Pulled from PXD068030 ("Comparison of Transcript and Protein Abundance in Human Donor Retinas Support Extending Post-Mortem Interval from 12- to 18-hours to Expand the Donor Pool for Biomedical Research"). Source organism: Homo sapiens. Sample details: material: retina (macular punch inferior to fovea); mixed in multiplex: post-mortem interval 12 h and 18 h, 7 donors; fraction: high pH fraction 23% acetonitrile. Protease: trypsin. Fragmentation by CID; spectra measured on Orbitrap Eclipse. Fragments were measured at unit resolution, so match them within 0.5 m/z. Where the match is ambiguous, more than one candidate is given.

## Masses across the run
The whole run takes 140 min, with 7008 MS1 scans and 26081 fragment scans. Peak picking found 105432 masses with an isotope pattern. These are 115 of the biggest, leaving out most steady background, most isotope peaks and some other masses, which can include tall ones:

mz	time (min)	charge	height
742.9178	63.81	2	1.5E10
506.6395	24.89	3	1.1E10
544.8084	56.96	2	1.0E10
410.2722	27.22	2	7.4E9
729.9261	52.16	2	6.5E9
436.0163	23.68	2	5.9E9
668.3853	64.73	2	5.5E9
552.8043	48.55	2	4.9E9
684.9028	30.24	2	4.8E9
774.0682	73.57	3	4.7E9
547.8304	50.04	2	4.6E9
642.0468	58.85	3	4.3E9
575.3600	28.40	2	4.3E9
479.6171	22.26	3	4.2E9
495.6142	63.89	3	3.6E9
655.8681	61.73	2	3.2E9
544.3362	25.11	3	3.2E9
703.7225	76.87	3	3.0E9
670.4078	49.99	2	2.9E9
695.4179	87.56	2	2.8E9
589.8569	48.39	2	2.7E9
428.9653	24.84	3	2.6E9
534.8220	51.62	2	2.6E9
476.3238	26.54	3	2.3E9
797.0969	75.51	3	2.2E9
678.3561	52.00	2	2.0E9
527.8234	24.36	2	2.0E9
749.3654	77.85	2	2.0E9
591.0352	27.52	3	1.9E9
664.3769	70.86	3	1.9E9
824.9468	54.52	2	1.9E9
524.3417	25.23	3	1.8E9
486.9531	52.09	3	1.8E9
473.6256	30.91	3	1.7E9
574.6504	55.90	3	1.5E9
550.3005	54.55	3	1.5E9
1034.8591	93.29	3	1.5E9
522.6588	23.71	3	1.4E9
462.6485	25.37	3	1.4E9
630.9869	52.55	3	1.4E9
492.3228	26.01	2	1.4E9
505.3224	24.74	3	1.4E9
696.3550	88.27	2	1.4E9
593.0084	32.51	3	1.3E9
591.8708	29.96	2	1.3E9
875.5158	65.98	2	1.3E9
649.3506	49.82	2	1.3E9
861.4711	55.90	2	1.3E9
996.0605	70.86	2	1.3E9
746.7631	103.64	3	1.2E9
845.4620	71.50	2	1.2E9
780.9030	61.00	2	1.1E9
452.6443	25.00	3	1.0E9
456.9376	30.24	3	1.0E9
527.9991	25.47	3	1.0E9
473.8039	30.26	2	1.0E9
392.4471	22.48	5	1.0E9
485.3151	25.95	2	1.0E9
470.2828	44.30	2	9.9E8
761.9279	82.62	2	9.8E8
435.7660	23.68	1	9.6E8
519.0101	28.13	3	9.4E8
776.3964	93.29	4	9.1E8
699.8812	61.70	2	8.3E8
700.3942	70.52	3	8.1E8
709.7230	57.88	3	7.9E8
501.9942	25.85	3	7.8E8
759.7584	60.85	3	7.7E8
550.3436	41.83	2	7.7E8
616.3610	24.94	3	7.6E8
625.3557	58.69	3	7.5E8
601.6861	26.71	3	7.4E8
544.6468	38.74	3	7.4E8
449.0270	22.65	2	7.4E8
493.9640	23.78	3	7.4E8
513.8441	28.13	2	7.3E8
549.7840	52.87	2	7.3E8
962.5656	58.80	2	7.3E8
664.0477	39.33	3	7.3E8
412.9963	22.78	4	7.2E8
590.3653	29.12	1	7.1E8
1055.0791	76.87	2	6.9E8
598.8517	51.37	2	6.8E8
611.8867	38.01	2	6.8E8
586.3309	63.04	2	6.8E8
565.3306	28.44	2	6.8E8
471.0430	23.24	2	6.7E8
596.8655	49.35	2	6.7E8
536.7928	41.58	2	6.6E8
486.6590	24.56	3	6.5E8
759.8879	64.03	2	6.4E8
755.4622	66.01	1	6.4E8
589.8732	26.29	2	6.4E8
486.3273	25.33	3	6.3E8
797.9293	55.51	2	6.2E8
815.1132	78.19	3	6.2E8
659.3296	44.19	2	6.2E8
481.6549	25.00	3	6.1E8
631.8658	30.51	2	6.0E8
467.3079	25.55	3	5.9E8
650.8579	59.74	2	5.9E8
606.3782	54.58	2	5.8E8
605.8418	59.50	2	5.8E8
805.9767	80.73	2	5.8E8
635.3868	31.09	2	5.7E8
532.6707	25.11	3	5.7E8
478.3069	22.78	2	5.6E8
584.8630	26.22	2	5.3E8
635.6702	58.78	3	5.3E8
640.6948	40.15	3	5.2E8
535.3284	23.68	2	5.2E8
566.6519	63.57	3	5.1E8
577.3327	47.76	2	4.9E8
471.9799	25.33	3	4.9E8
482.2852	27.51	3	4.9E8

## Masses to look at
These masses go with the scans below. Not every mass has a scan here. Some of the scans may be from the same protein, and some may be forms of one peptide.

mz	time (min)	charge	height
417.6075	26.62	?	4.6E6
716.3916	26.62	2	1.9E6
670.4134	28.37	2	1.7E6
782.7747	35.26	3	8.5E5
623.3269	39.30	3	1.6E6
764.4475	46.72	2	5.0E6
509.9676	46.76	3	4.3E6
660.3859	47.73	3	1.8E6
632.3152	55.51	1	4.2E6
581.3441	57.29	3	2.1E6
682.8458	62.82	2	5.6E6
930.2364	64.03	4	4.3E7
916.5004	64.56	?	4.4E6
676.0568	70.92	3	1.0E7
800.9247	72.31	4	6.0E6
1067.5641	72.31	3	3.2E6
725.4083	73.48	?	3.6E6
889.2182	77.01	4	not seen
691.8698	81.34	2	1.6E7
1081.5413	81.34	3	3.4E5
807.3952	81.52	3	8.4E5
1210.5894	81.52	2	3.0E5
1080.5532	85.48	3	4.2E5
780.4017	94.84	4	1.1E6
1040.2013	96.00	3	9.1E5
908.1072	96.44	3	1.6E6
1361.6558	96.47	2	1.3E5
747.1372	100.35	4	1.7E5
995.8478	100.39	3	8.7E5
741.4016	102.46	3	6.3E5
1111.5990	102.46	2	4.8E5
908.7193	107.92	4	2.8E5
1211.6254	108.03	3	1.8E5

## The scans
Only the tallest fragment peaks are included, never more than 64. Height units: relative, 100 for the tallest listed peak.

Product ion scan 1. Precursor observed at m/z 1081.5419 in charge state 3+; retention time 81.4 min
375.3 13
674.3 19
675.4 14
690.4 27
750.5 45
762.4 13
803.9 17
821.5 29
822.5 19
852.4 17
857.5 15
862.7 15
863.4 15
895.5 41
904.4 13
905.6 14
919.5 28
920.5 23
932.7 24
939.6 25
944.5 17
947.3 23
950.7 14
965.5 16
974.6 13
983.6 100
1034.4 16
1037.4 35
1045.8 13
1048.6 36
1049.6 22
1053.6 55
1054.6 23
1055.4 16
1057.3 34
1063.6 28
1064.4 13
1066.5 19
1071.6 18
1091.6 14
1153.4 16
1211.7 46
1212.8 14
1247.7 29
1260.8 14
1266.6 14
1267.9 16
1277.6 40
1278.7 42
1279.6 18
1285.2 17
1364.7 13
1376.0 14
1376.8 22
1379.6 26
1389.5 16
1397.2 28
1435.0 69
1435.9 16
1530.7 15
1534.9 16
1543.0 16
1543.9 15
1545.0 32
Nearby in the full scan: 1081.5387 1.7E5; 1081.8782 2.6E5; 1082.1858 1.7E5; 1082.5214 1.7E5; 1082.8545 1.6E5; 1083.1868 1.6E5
Proposed peptide: [TMTpro]-DSPASTSSDNLGSLQNSGTAQVFSLVAER [confident, 99%]
Protein: E3 ubiquitin-protein ligase UBR3 (UBR3, Q6ZT12)
Matched peaks: y3 (375.3); y6 (674.3); y7 (821.5); y8 (920.5); y9 (1048.6); y12 (1277.6); y13 (1364.7); y15^2+ (803.9); y18^2+ (932.7); b5 (762.4); b6 (863.4); b8 (1037.4); b10 (1266.6); b11 (1379.6); b17^2+ (983.6); b22^2+ (1211.7); b26^2+ (1435.0); b28^2+ (1534.9); b17-18^2+ (974.6); b19-18^2+ (1053.6); y7 isotope (822.5); y9 isotope (1049.6)

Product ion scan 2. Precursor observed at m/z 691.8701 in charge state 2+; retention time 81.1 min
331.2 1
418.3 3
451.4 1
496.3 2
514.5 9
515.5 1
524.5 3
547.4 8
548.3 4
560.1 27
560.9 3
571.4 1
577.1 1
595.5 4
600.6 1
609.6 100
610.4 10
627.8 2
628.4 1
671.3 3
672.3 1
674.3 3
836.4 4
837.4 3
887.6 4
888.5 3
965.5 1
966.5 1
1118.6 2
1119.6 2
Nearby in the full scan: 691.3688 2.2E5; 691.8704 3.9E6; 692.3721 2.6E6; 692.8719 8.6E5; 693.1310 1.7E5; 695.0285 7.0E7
Proposed peptide: [TMTpro]-LEPGSVC[Carbamidomethyl]AVF [fairly confident, 90%]
Protein: Alcohol dehydrogenase class-3 (ADH5, P11766)
Matched peaks: y4 (496.3); y8 (836.4); b1 (418.3); b2 (547.4); b6 (887.6); b8 (1118.6); b2 isotope (548.3); b6 isotope (888.5)

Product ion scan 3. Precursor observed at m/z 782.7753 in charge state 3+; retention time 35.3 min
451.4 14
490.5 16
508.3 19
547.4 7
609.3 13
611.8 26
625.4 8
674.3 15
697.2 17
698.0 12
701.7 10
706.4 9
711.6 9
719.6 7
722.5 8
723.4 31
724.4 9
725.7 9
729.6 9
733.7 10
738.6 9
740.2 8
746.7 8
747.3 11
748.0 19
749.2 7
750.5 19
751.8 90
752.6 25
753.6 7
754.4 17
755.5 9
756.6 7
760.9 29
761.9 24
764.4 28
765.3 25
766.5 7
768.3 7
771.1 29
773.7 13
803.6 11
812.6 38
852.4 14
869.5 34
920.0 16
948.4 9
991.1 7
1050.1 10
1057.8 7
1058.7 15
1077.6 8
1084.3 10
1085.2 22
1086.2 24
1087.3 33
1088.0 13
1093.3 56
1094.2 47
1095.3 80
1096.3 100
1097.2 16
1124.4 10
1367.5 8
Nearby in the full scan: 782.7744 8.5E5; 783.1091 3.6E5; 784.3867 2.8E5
Proposed peptide: [TMTpro]-K[TMTpro]LENEGNTENTGK[TMTpro] [confident, 99%]
Protein: Transcription elongation factor A protein-like 2 (TCEAL2, Q9H3H9)
Matched peaks: y1 (451.4); y2 (508.3); y3 (609.3); y4 (723.4); y5 (852.4); y8 (1124.4); y10 (1367.5); b3^2+ (490.5); b4^2+ (547.4); b5^2+ (611.8); b7^2+ (697.2); b8^2+ (748.0); b9^2+ (812.6); b10^2+ (869.5); b11^2+ (920.0); b12^2+ (948.4); y4-17 (706.4); b9-18^2+ (803.6); y4 isotope (724.4)

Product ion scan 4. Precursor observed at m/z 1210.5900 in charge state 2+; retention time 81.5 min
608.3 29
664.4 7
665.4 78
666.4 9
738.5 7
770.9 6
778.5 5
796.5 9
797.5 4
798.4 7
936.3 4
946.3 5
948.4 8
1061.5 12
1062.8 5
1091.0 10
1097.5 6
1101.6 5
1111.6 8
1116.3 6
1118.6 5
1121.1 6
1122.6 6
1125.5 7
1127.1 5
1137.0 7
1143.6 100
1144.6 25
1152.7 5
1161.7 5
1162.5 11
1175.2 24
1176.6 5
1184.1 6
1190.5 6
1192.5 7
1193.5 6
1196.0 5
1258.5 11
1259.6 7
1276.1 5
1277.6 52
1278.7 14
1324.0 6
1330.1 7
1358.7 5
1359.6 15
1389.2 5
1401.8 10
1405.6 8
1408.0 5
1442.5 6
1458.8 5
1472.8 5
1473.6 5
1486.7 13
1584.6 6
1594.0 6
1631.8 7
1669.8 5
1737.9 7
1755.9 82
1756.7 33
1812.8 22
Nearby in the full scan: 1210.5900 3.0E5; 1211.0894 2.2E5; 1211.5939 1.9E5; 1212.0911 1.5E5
Proposed peptide: [TMTpro]-STGDPWLTDGSYLDGTGFAR [fairly confident, 90%]
Protein: Laminin subunit alpha-5 (LAMA5, O15230)
Matched peaks: y6 (608.3); y11 (1143.6); y12 (1258.5); y13 (1359.6); y14 (1472.8); y16 (1755.9); b4 (665.4); b6 (948.4); b7 (1061.5); b8 (1162.5); b9 (1277.6); b12 (1584.6); b14 (1812.8); y11-18 (1125.5); y16-18 (1737.9); a13 (1669.8); b4 isotope (666.4); b9 isotope (1278.7); y14 isotope (1473.6); y16 isotope (1756.7)

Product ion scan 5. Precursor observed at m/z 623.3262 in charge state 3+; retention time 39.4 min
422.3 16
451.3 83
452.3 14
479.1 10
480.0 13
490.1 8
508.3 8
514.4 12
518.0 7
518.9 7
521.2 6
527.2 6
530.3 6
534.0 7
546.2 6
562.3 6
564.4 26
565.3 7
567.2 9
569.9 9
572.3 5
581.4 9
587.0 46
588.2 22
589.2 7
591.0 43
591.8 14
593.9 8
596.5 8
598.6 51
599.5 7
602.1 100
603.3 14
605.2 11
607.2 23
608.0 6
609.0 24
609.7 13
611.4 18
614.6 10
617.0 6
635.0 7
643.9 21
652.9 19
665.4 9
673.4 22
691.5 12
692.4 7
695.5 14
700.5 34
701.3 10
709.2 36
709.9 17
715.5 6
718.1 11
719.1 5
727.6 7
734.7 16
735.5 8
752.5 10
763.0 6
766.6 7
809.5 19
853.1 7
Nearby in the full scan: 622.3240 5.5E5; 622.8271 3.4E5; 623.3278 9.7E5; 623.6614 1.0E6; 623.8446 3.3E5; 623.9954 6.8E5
Proposed peptide: YSNSALGHVNC[Carbamidomethyl]TIK[TMTpro] [confident, 99%]
Protein: Reticulon-4 (RTN4, Q9NQC3)
Matched peaks: y1 (451.3); y2 (564.4); y3 (665.4); y8^2+ (617.0); y9^2+ (673.4); y11^2+ (752.5); y12^2+ (809.5); y13^2+ (853.1); b11^2+ (602.1); b12^2+ (652.9); y10^2+ or b13^2+ (709.2); y1 isotope (452.3); y2 isotope (565.3)

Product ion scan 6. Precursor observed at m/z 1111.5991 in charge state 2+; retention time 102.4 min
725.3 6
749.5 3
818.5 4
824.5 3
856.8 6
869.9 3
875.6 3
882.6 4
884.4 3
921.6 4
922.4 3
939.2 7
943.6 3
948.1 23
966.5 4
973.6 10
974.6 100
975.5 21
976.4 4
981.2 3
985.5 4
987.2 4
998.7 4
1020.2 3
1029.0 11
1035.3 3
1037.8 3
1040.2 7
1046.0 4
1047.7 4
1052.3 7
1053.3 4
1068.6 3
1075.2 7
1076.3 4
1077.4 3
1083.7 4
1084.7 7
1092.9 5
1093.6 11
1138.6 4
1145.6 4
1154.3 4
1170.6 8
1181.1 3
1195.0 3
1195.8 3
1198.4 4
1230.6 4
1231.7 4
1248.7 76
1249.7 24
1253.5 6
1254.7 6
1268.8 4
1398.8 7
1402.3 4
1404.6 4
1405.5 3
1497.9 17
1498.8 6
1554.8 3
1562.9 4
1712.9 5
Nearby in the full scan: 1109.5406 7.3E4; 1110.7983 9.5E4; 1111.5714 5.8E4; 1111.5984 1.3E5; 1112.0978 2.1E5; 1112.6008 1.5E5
Proposed peptide: [TMTpro]-ALEEAGVPVDLVGGTSIGSF [fairly confident, 90%]
Protein: Patatin-like phospholipase domain-containing protein 6 (PNPLA6, Q8IY17)
Matched peaks: y8 (725.3); y9 (824.5); y13 (1248.7); b5 (818.5); b6 (875.6); b7 (974.6); b9 (1170.6); b11 (1398.8); b12 (1497.9); b13 (1554.8); b15 (1712.9); y13-18 (1230.6); b7 isotope (975.5); y13-18 isotope (1231.7); y13 isotope (1249.7); b12 isotope (1498.8)

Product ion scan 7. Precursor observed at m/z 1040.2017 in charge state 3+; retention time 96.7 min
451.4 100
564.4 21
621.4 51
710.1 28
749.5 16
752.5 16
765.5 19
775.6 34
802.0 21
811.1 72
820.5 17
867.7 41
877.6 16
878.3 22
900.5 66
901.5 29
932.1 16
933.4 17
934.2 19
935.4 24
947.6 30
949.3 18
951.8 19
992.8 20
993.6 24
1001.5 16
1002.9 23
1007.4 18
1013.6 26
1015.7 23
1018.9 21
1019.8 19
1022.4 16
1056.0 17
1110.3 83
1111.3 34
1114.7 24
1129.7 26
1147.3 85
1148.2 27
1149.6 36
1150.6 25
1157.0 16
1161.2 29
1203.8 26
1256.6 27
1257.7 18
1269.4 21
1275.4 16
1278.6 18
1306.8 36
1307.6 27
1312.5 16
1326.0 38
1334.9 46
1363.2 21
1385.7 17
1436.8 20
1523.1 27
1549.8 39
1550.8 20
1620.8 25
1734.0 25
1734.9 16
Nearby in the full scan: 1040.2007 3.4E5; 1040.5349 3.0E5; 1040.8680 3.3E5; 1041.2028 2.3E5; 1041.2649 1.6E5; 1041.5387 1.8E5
Proposed peptide: [TMTpro]-WNTDNTLGTEIAIEDQIC[Trioxidation]QGLK[TMTpro] [fairly confident, 90%]
Protein: Non-selective voltage-gated ion channel VDAC2 (VDAC2, P45880)
Matched peaks: y1 (451.4); y2 (564.4); y3 (621.4); y4 (749.5); y5 (900.5); y6 (1013.6); y8 (1256.6); y9 (1385.7); b5 (935.4); b10 (1436.8); b11 (1549.8); b11^2+ (775.6); b12 (1620.8); b12^2+ (811.1); b13 (1734.0); b13^2+ (867.7); b14^2+ (932.1); b17^2+ (1110.3); b20^2+ (1278.6); b21^2+ (1334.9); b12-18^2+ (802.0); b7 or y18^2+ (1149.6); y5 isotope (901.5); b11 isotope (1550.8); b13 isotope (1734.9)

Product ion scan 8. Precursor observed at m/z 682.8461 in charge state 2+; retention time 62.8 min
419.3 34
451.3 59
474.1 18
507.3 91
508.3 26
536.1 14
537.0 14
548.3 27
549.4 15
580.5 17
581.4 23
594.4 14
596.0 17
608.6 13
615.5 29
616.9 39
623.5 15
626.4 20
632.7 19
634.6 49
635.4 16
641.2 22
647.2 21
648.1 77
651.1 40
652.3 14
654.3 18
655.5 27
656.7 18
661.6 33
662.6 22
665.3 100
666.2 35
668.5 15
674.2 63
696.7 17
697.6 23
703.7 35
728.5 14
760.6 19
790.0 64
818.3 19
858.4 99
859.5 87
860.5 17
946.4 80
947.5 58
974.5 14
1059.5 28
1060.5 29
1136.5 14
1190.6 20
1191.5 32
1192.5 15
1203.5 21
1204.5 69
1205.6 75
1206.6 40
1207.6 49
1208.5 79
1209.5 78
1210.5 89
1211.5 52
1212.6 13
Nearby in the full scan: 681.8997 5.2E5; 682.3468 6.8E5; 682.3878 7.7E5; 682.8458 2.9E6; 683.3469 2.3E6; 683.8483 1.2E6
Proposed peptide: [TMTpro]-SDFYEIMR [confident, 98%]
Protein: Patatin-like phospholipase domain-containing protein 6 (PNPLA6, Q8IY17)
Matched peaks: y3 (419.3); y4 (548.3); y6 (858.4); b2 (507.3); b3 (654.3); b5 (946.4); b6 (1059.5); b7 (1190.6); a3 (626.4); precursor-18^2+ (674.2); b2 isotope (508.3); b5 isotope (947.5)

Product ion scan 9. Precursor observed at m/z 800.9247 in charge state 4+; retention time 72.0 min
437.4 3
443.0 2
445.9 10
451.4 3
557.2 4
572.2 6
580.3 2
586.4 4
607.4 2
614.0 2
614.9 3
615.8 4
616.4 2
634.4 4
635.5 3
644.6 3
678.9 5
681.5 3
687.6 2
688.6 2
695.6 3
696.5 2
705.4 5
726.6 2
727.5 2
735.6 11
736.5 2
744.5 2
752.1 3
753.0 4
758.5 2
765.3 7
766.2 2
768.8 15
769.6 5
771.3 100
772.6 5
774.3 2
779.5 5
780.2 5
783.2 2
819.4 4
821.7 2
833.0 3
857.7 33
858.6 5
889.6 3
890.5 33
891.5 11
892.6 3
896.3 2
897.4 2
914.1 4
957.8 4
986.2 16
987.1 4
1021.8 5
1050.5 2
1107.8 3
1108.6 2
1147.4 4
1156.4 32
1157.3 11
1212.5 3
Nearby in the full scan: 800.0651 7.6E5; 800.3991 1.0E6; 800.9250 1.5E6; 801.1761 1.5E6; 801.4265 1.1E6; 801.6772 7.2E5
Proposed peptide: [TMTpro]-SEIANAPDGAGSLPC[Carbamidomethyl]TELPHDLSLK[TMTpro] [confident, 99%]
Protein: Reticulon-4 (RTN4, Q9NQC3)
Matched peaks: y1 (451.4); y12^2+ (857.7); y13^2+ (914.1); y15^2+ (986.2); y16^2+ (1021.8); y18^2+ (1107.8); y19^2+ (1156.4); y19^3+ (771.3); b4 (705.4); b5 (819.4); b6 (890.5); b6^2+ (445.9); b13-18^2+ (735.6); b6 isotope (891.5)

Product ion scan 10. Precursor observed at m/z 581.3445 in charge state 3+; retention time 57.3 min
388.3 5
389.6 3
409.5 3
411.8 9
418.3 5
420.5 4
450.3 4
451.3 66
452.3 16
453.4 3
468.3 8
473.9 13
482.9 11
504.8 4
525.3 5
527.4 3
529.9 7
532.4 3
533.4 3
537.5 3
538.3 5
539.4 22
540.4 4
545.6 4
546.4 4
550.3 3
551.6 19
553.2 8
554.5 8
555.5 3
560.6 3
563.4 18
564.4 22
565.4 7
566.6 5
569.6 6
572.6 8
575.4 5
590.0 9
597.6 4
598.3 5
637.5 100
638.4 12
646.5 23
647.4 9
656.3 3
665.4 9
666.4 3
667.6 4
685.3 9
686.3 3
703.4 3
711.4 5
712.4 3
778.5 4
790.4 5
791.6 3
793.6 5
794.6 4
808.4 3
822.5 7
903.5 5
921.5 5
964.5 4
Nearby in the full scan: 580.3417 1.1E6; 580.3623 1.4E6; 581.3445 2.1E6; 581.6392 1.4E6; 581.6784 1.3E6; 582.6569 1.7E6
Proposed peptide: [TMTpro]-QESESVLTLK[TMTpro] [confident, 98%]
Protein: Serine/threonine-protein phosphatase 2B catalytic subunit gamma isoform (PPP3CC, P48454)
Matched peaks: y1 (451.3); y2 (564.4); y3 (665.4); b7^2+ (539.4); b8^2+ (590.0); b9-18^2+ (637.5); b6-18^2+ or y6-18^2+ (473.9); y6^2+ or b6^2+ (482.9); b9^2+ or y9-18^2+ (646.5); y1 isotope (452.3); y2 isotope (565.4); y3 isotope (666.4)

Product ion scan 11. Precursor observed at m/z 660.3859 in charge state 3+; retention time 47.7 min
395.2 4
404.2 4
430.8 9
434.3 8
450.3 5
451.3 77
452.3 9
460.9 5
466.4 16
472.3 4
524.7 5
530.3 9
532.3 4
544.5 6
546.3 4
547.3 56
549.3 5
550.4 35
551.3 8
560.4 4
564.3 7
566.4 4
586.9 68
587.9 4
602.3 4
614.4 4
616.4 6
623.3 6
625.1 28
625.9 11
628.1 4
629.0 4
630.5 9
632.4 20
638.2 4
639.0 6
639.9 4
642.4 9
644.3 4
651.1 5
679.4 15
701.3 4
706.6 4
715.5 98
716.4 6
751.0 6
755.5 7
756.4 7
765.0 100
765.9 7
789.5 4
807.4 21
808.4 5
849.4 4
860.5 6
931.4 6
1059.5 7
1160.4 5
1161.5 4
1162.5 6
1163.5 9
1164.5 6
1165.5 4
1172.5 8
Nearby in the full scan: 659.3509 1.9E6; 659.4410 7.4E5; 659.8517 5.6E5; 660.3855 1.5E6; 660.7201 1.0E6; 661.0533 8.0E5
Proposed peptide: [TMTpro]-ASTPGAAAQIQEVK[TMTpro] [confident, 99%]
Protein: Band 3 anion transport protein (SLC4A1, P02730)
Matched peaks: y1 (451.3); y2 (550.4); y3 (679.4); y4 (807.4); y7^2+ (560.4); b3 (564.3); b7 (860.5); b7^2+ (430.8); b8 (931.4); b8^2+ (466.4); b9 (1059.5); b9^2+ (530.3); b10 (1172.5); b10^2+ (586.9); b12^2+ (715.5); b13^2+ (765.0); y1-17 (434.3); y2-18 (532.3); b3-18 (546.3); y1 isotope (452.3); y4 isotope (808.4)

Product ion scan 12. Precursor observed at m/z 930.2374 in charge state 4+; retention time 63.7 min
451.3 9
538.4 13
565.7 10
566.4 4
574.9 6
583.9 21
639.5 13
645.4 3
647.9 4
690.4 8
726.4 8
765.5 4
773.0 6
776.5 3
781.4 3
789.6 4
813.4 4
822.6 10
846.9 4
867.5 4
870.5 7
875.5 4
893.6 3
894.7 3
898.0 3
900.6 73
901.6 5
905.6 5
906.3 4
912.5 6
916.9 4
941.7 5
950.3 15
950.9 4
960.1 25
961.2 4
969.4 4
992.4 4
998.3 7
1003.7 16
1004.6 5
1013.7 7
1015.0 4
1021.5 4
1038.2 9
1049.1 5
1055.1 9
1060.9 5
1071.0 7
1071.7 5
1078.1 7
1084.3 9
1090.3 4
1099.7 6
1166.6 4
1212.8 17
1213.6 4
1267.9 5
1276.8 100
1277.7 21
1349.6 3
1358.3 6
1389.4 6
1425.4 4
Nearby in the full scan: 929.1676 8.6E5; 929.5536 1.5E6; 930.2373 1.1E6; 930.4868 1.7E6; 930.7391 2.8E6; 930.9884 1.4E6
Proposed peptide: [TMTpro]-IQVMVQPSEDIVRPEN[Deamidated]GPEQPQAGSSTSK[TMTpro] [fairly confident, 95%]
Protein: Sodium- and chloride-dependent GABA transporter 1 (SLC6A1, P30531)
Matched peaks: y1 (451.3); y2 (538.4); y3 (639.5); y4 (726.4); y5 (813.4); y6 (870.5); y7 (941.7); y9 (1166.6); y9^2+ (583.9); y10^2+ (647.9); y14^2+ (846.9); y16^2+ (960.1); y17^2+ (1038.2); y23^2+ (1358.3); b3 (645.4); b4 (776.5); b5 (875.5); b6 (1003.7); b12^2+ (822.6); b13^2+ (900.6); b15^2+ (1013.7); b16^2+ (1071.0); b17^2+ (1099.7); b19^2+ (1212.8); b20^2+ (1276.8); b22^2+ (1389.4)

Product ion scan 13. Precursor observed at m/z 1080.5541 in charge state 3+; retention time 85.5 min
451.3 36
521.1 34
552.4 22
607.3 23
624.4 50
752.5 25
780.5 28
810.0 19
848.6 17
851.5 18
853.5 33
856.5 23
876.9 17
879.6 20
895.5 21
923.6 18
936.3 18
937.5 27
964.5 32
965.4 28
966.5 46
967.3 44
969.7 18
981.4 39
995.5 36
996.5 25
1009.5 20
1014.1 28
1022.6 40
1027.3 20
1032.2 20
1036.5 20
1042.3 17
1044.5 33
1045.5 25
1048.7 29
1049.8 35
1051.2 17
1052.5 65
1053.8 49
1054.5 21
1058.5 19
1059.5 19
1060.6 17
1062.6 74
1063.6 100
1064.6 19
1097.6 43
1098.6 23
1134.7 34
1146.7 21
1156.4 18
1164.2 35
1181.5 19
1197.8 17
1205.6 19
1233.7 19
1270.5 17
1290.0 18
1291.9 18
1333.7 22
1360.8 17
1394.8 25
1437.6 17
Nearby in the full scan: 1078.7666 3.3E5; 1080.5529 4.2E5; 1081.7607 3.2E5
Proposed peptide: [TMTpro]-TSNPFLVAAQDSETDYVTTDN[Deamidated]LTK[TMTpro] [fairly confident, 95%]
Protein: Reticulon-4 (RTN4, Q9NQC3)
Matched peaks: y1 (451.3); y2 (552.4); y4 (780.5); y5 (895.5); y7 (1097.6); y16^2+ (1053.8); b3 (607.3); b5 (851.5); b6 (964.5); b7 (1063.6); b8 (1134.7); b9 (1205.6); b10 (1333.7); b16^2+ (1022.6); b19-18^2+ (1164.2); b7 isotope (1064.6); y7 isotope (1098.6)

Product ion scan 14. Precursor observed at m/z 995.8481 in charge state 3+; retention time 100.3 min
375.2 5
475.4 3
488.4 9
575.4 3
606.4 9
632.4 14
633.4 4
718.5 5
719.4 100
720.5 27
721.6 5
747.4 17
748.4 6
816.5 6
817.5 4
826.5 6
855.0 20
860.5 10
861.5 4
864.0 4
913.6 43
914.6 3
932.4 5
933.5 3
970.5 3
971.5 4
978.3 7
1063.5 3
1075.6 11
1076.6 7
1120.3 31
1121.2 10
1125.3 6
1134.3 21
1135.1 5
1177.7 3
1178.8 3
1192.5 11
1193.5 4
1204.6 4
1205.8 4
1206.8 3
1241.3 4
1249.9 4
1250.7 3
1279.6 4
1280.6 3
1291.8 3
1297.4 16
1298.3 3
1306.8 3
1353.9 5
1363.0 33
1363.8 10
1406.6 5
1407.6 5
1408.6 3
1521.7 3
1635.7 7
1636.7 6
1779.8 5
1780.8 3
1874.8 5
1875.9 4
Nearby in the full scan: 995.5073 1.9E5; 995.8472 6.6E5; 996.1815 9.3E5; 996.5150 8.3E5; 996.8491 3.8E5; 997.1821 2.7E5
Proposed peptide: [TMTpro]-GLMLPPPPALEDDMESQLDGSLISR [confident, 99%]
Protein: Isoform Alpha of Nectin-2 (NECTIN2, Q92692-2)
Matched peaks: y3 (375.2); y4 (488.4); y5 (575.4); y6 (632.4); y7 (747.4); y8 (860.5); y10 (1075.6); y11 (1204.6); y21^2+ (1134.3); b2 (475.4); b3 (606.4); b4 (719.4); b5 (816.5); b6 (913.6); b9 (1178.8); b10 (1291.8); b17^2+ (1063.5); b18^2+ (1120.3); b19^2+ (1177.7); b23^2+ (1363.0); y9-18 (970.5); y9-17 (971.5); b22-18^2+ (1297.4); y6 isotope (633.4); b4 isotope (720.5); y7 isotope (748.4); b5 isotope (817.5); y8 isotope (861.5); b6 isotope (914.6)

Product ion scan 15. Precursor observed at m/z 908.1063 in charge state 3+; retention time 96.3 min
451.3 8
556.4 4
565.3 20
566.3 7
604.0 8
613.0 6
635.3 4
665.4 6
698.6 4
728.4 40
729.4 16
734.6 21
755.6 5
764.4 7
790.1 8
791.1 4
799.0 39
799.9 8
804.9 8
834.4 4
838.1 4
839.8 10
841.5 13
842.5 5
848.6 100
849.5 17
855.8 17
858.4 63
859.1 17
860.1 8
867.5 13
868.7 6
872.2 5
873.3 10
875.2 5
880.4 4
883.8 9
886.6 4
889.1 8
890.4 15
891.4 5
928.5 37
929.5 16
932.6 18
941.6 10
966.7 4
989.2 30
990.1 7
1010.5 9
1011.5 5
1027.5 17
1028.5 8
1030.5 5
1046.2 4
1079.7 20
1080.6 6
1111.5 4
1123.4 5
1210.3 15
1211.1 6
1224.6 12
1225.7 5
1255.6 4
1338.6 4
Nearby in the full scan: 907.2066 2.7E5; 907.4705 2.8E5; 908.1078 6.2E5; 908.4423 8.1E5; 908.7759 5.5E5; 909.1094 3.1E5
Proposed peptide: [TMTpro]-GC[Carbamidomethyl]IEMDTLNEEVVSLYNFER [confident, 99%]
Protein: Laminin subunit alpha-5 (LAMA5, O15230)
Matched peaks: y3 (451.3); y4 (565.3); y5 (728.4); y6 (841.5); y7 (928.5); y8 (1027.5); y10 (1255.6); b3 (635.3); b4 (764.4); b6 (1010.5); b7 (1111.5); b8 (1224.6); b9 (1338.6); b10^2+ (734.6); b11^2+ (799.0); b12^2+ (848.6); b14^2+ (941.6); b16^2+ (1079.7); b18^2+ (1210.3); b11-18^2+ (790.1); b14-18^2+ (932.6); b15-18^2+ (989.2); a5 (867.5); y4 isotope (566.3); y5 isotope (729.4); y6 isotope (842.5); y7 isotope (929.5); b6 isotope (1011.5); y8 isotope (1028.5); b8 isotope (1225.7)

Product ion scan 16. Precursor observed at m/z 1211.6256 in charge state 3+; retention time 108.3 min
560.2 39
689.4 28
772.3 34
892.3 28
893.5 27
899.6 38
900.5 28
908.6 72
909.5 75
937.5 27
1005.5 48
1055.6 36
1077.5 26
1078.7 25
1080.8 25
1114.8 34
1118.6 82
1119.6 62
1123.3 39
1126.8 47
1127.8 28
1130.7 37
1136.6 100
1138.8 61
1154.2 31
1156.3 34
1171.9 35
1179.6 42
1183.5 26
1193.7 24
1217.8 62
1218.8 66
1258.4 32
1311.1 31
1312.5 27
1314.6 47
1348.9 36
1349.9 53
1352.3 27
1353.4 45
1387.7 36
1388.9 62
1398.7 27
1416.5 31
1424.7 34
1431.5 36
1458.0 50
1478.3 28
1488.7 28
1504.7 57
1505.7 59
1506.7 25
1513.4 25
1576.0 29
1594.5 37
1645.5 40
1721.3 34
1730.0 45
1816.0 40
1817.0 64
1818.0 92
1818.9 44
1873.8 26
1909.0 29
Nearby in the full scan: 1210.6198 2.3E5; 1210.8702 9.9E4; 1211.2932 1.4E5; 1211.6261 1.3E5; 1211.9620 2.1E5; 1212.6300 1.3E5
Proposed peptide: [TMTpro]-QADC[Carbamidomethyl]ILIVGLGDQ[Deamidated]EPTLGQLEQM[Oxidation]LENTAVR [tentative, 50%] or [TMTpro]-QADC[Carbamidomethyl]ILIVGLGDQEPTLGQLEQM[Oxidation]LENTAVR selected as M+1 [doubtful, 20%] or [TMTpro]-QADC[Carbamidomethyl]ILIVGLGDQEPTLGQ[Deamidated]LEQM[Oxidation]LENTAVR [doubtful, 5%]
Protein: Patatin-like phospholipase domain-containing protein 6 (PNPLA6, Q8IY17), if the peptide is right
Matched peaks for the leading candidate: y5 (560.2); y6 (689.4); y9 (1077.5); y13 (1504.7); y16 (1816.0); y16^2+ (908.6); y23^2+ (1258.4); y24^2+ (1314.6); b6 (1005.5); b7 (1118.6); b8 (1217.8); b10 (1387.7); b14 (1818.0); b23^2+ (1416.5); b26^2+ (1594.5); b29^2+ (1730.0); b7 isotope (1119.6); y13 isotope (1505.7); b14 isotope (1818.9)

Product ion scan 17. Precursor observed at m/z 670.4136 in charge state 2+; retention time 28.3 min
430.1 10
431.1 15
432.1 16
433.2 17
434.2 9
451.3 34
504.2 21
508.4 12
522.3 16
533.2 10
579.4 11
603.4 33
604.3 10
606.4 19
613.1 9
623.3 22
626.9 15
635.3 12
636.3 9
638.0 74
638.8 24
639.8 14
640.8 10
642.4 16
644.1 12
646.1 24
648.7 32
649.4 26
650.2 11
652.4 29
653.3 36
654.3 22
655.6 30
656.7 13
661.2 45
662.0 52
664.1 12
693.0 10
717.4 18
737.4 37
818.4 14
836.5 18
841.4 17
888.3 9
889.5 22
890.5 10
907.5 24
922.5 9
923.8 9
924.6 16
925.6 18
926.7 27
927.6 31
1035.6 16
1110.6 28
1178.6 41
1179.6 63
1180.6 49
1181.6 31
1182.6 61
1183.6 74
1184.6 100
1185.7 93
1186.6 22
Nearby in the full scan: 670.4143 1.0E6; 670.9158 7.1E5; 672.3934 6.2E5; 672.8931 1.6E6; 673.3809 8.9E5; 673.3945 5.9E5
Proposed peptide: [TMTpro]-GAAVNTAK[TMTpro] [confident, 99%]
Protein: Alcohol dehydrogenase class-3 (ADH5, P11766)
Matched peaks: y1 (451.3); y2 (522.3); y3 (623.3); y4 (737.4); y5 (836.5); y6 (907.5); b2 (433.2); b3 (504.2); b4 (603.4); b5 (717.4); b6 (818.4); b7 (889.5); y3-17 (606.4); precursor-18^2+ (661.2); b4 isotope (604.3); b7 isotope (890.5)

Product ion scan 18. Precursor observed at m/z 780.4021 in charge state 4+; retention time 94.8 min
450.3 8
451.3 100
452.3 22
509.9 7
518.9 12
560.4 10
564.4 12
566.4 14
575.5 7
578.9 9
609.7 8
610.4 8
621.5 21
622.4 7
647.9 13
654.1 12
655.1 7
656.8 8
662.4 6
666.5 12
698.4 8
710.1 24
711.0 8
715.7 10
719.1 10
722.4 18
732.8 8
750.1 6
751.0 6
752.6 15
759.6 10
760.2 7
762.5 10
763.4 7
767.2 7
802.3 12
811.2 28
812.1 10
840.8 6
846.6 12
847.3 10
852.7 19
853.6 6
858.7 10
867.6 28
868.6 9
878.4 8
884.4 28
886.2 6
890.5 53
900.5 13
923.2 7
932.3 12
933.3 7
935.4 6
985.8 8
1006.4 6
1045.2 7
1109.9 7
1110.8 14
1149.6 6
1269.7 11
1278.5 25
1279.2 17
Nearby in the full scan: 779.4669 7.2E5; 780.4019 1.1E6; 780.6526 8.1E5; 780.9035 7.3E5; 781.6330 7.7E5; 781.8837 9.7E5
Proposed peptide: [TMTpro]-WNTDNTLGTEIAIEDQIC[Trioxidation]QGLK[TMTpro] [tentative, 40%]
Protein: Non-selective voltage-gated ion channel VDAC2 (VDAC2, P45880), if the peptide is right
Matched peaks: y1 (451.3); y2 (564.4); y3 (621.5); y5 (900.5); y10^2+ (750.1); y15^2+ (985.8); b5 (935.4); b12^2+ (811.2); b13^2+ (867.6); b14^2+ (932.3); b20^2+ (1278.5); b13-18^2+ (858.7); b14-18^2+ (923.2); y1 isotope (452.3); y3 isotope (622.4)

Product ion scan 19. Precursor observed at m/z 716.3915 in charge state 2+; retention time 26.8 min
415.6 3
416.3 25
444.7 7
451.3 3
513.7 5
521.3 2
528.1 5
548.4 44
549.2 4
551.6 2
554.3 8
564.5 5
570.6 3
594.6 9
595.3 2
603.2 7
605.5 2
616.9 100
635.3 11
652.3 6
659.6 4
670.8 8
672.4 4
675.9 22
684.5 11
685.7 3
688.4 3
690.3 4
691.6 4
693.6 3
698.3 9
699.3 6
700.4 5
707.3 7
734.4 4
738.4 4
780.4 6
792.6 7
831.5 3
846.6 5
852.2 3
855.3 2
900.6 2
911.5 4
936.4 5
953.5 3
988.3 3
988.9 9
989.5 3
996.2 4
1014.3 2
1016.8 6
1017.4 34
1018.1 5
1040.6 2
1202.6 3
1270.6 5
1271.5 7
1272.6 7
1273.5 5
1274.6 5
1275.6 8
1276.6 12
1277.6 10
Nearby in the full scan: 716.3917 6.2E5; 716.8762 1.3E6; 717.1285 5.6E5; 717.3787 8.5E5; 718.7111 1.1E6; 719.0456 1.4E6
Proposed peptide: [TMTpro]-SEMQGGSK[TMTpro] [fairly confident, 90%]
Protein: Transcription elongation factor A protein-like 2 (TCEAL2, Q9H3H9)
Matched peaks: y1 (451.3); y3 (595.3); y6 (911.5); y7 (1040.6); y4-17 or b3-17 (635.3)

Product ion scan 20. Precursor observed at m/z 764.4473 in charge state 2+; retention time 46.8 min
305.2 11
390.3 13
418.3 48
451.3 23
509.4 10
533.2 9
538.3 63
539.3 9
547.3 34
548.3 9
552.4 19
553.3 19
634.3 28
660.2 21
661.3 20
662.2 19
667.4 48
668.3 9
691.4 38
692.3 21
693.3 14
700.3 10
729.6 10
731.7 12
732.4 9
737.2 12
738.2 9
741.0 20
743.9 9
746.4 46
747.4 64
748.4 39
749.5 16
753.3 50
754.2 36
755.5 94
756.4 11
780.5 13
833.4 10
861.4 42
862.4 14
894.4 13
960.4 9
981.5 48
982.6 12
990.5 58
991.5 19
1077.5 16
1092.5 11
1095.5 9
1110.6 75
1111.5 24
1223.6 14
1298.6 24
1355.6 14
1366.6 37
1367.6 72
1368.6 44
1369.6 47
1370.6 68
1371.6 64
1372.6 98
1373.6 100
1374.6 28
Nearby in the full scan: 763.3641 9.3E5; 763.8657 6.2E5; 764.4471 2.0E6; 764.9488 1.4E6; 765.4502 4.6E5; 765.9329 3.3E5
Proposed peptide: [TMTpro]-IESNLESK[TMTpro] [confident, 99%]
Protein: Reticulon-4 (RTN4, Q9NQC3)
Matched peaks: y1 (451.3); y2 (538.3); y3 (667.4); y4 (780.5); y5 (894.4); y6 (981.5); y7 (1110.6); b1 (418.3); b2 (547.3); b3 (634.3); b5 (861.4); b6 (990.5); b7 (1077.5); a1 (390.3); a5 (833.4); precursor-18^2+ (755.5); y2 isotope (539.3); b2 isotope (548.3); y3 isotope (668.3); b5 isotope (862.4); y6 isotope (982.6); b6 isotope (991.5); y7 isotope (1111.5)

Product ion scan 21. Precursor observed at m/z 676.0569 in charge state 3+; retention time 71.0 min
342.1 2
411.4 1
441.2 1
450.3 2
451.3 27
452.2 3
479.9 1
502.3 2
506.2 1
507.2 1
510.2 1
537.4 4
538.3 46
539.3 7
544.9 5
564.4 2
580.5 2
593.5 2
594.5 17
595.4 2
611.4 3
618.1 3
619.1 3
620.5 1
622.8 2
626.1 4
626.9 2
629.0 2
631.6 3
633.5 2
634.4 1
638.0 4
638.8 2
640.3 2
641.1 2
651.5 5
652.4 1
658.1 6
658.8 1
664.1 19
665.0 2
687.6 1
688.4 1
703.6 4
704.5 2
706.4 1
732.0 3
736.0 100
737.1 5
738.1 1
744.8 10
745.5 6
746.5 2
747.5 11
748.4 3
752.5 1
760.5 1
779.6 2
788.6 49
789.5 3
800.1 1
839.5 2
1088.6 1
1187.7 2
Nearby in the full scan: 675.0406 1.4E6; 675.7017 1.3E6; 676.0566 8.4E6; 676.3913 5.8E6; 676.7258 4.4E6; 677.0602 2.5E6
Proposed peptide: [TMTpro]-DTLLPDEVSTLSK[TMTpro] [confident, 99%]
Protein: Reticulon-4 (RTN4, Q9NQC3)
Matched peaks: y1 (451.3); y2 (538.3); y3 (651.5); b4 (747.5); b7^2+ (544.9); b8 (1187.7); b8^2+ (594.5); b9^2+ (638.0); b12^2+ (788.6); b9-18^2+ (629.0); b11-18^2+ (736.0); b12-18^2+ (779.6); b11^2+ or y11-18^2+ (744.8); y1 isotope (452.2); y2 isotope (539.3); y3 isotope (652.4); b4 isotope (748.4)

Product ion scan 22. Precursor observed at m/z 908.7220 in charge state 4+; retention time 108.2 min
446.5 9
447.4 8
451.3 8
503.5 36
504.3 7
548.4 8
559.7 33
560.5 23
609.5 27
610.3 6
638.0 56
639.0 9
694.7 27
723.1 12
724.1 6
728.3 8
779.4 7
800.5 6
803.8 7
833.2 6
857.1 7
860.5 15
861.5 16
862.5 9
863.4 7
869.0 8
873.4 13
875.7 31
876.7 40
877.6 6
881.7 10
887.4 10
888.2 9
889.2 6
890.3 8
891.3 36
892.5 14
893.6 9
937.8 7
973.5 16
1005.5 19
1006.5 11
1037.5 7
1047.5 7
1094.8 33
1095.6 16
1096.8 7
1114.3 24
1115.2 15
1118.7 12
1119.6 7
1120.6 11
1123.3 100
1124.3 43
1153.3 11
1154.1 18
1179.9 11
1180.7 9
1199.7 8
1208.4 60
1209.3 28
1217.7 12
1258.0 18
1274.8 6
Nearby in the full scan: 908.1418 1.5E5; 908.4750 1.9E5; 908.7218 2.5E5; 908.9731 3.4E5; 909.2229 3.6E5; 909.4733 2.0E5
Proposed peptide: [TMTpro]-QADC[Carbamidomethyl]ILIVGLGDQEPTLGQLEQM[Oxidation]LENTAVR [fairly confident, 90%]
Protein: Patatin-like phospholipase domain-containing protein 6 (PNPLA6, Q8IY17)
Matched peaks: y17^2+ (973.5); y19^2+ (1094.8); y20^2+ (1123.3); y21^2+ (1179.9); y22^2+ (1208.4); y23^2+ (1258.0); b4 (779.4); b6 (1005.5); b6^2+ (503.5); b7 (1118.7); b8 (1217.7); b9 (1274.8); b9^2+ (638.0); b6 isotope (1006.5); b7 isotope (1119.6)

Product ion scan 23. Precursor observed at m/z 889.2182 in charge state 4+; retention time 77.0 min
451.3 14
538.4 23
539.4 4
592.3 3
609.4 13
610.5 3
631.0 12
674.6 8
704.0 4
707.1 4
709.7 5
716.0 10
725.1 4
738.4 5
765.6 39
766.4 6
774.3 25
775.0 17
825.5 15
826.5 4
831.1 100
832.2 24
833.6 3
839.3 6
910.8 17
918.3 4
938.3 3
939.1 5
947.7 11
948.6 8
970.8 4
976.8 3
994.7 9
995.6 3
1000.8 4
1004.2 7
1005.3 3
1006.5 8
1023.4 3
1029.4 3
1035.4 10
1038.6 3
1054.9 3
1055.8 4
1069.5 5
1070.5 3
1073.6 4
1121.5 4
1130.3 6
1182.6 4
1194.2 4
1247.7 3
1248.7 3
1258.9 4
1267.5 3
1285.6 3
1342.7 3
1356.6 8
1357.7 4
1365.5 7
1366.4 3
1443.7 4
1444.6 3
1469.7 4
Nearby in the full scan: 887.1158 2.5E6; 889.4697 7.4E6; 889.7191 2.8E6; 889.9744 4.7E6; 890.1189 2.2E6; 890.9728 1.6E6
Proposed peptide: [TMTpro]-EHEYLGNLSTVLPTEGTLQENVSEASK[TMTpro] [confident, 99%]
Protein: Reticulon-4 (RTN4, Q9NQC3)
Matched peaks: y1 (451.3); y2 (538.4); y3 (609.4); y4 (738.4); y5 (825.5); y7 (1038.6); y15^2+ (947.7); y16^2+ (1004.2); b8^2+ (631.0); b11^2+ (774.3); b12^2+ (831.1); b15^2+ (994.7); b17^2+ (1073.6); b19^2+ (1194.2); y3-17 (592.3); b10-18^2+ (716.0); b11-18^2+ (765.6); b22-18^2+ or b22-17^2+ (1356.6); y2 isotope (539.4); y3 isotope (610.5); y5 isotope (826.5)

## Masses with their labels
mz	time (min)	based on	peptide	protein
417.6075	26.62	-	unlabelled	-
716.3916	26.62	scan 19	[TMTpro]-SEMQGGSK[TMTpro]	TCEAL2
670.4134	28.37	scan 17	[TMTpro]-GAAVNTAK[TMTpro]	ADH5
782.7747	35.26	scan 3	[TMTpro]-K[TMTpro]LENEGNTENTGK[TMTpro]	TCEAL2
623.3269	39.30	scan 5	YSNSALGHVNC[Carbamidomethyl]TIK[TMTpro]	RTN4
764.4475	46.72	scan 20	[TMTpro]-IESNLESK[TMTpro]	RTN4
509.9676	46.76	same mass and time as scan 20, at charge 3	[TMTpro]-IESNLESK[TMTpro]	RTN4
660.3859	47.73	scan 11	[TMTpro]-ASTPGAAAQIQEVK[TMTpro]	SLC4A1
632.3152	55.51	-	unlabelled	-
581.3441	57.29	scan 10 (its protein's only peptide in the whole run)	[TMTpro]-QESESVLTLK[TMTpro]	PPP3CC (rests on one peptide)
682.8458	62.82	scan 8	[TMTpro]-SDFYEIMR	PNPLA6
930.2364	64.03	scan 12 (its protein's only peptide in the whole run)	[TMTpro]-IQVMVQPSEDIVRPEN[Deamidated]GPEQPQAGSSTSK[TMTpro]	SLC6A1 (rests on one peptide)
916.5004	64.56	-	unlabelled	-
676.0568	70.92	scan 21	[TMTpro]-DTLLPDEVSTLSK[TMTpro]	RTN4
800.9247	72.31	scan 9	[TMTpro]-SEIANAPDGAGSLPC[Carbamidomethyl]TELPHDLSLK[TMTpro]	RTN4
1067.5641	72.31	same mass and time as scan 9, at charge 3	[TMTpro]-SEIANAPDGAGSLPC[Carbamidomethyl]TELPHDLSLK[TMTpro]	RTN4
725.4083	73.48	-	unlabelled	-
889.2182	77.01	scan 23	[TMTpro]-EHEYLGNLSTVLPTEGTLQENVSEASK[TMTpro]	RTN4
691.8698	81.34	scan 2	[TMTpro]-LEPGSVC[Carbamidomethyl]AVF	ADH5
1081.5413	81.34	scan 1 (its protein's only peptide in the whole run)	[TMTpro]-DSPASTSSDNLGSLQNSGTAQVFSLVAER	UBR3 (rests on one peptide)
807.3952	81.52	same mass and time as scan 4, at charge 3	[TMTpro]-STGDPWLTDGSYLDGTGFAR	LAMA5
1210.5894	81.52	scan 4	[TMTpro]-STGDPWLTDGSYLDGTGFAR	LAMA5
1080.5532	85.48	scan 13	[TMTpro]-TSNPFLVAAQDSETDYVTTDN[Deamidated]LTK[TMTpro]	RTN4
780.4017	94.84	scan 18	[TMTpro]-WNTDNTLGTEIAIEDQIC[Trioxidation]QGLK[TMTpro] (only a guess)	VDAC2, if the peptide is right
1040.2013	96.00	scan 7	[TMTpro]-WNTDNTLGTEIAIEDQIC[Trioxidation]QGLK[TMTpro]	VDAC2
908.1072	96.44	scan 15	[TMTpro]-GC[Carbamidomethyl]IEMDTLNEEVVSLYNFER	LAMA5
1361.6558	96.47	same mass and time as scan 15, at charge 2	[TMTpro]-GC[Carbamidomethyl]IEMDTLNEEVVSLYNFER	LAMA5
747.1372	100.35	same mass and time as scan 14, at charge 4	[TMTpro]-GLMLPPPPALEDDMESQLDGSLISR	NECTIN2
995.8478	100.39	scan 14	[TMTpro]-GLMLPPPPALEDDMESQLDGSLISR	NECTIN2
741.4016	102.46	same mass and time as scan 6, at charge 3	[TMTpro]-ALEEAGVPVDLVGGTSIGSF	PNPLA6
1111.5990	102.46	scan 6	[TMTpro]-ALEEAGVPVDLVGGTSIGSF	PNPLA6
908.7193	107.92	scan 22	[TMTpro]-QADC[Carbamidomethyl]ILIVGLGDQEPTLGQLEQM[Oxidation]LENTAVR	PNPLA6
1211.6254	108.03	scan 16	[TMTpro]-QADC[Carbamidomethyl]ILIVGLGDQ[Deamidated]EPTLGQLEQM[Oxidation]LENTAVR (uncertain)	PNPLA6, if the peptide is right

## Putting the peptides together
- Scans 2 and 17: 2 peptides of Alcohol dehydrogenase class-3 (ADH5, P11766). These scans cover residues 181-198 of its 374 residues.
- Scans 3 and 19: 2 peptides of Transcription elongation factor A protein-like 2 (TCEAL2, Q9H3H9). These scans cover residues 40-52 and 82-89 of its 227 residues.
- Scans 4 and 15: 2 peptides of Laminin subunit alpha-5 (LAMA5, O15230). These scans cover residues 2898-2917 and 2934-2953 of its 3695 residues.
- Scans 5, 9, 13, 20, 21 and 23: 6 peptides of Reticulon-4 (RTN4, Q9NQC3). These scans cover residues 248-274, 412-419, 514-537, 812-824, 898-922 and 1091-1104 of its 1192 residues.
- Scans 6, 8 and 22: 3 peptides of Patatin-like phospholipase domain-containing protein 6 (PNPLA6, Q8IY17). These scans cover residues 610-617, 870-899 and 999-1018 of its 1375 residues. Scan 16 may belong here too.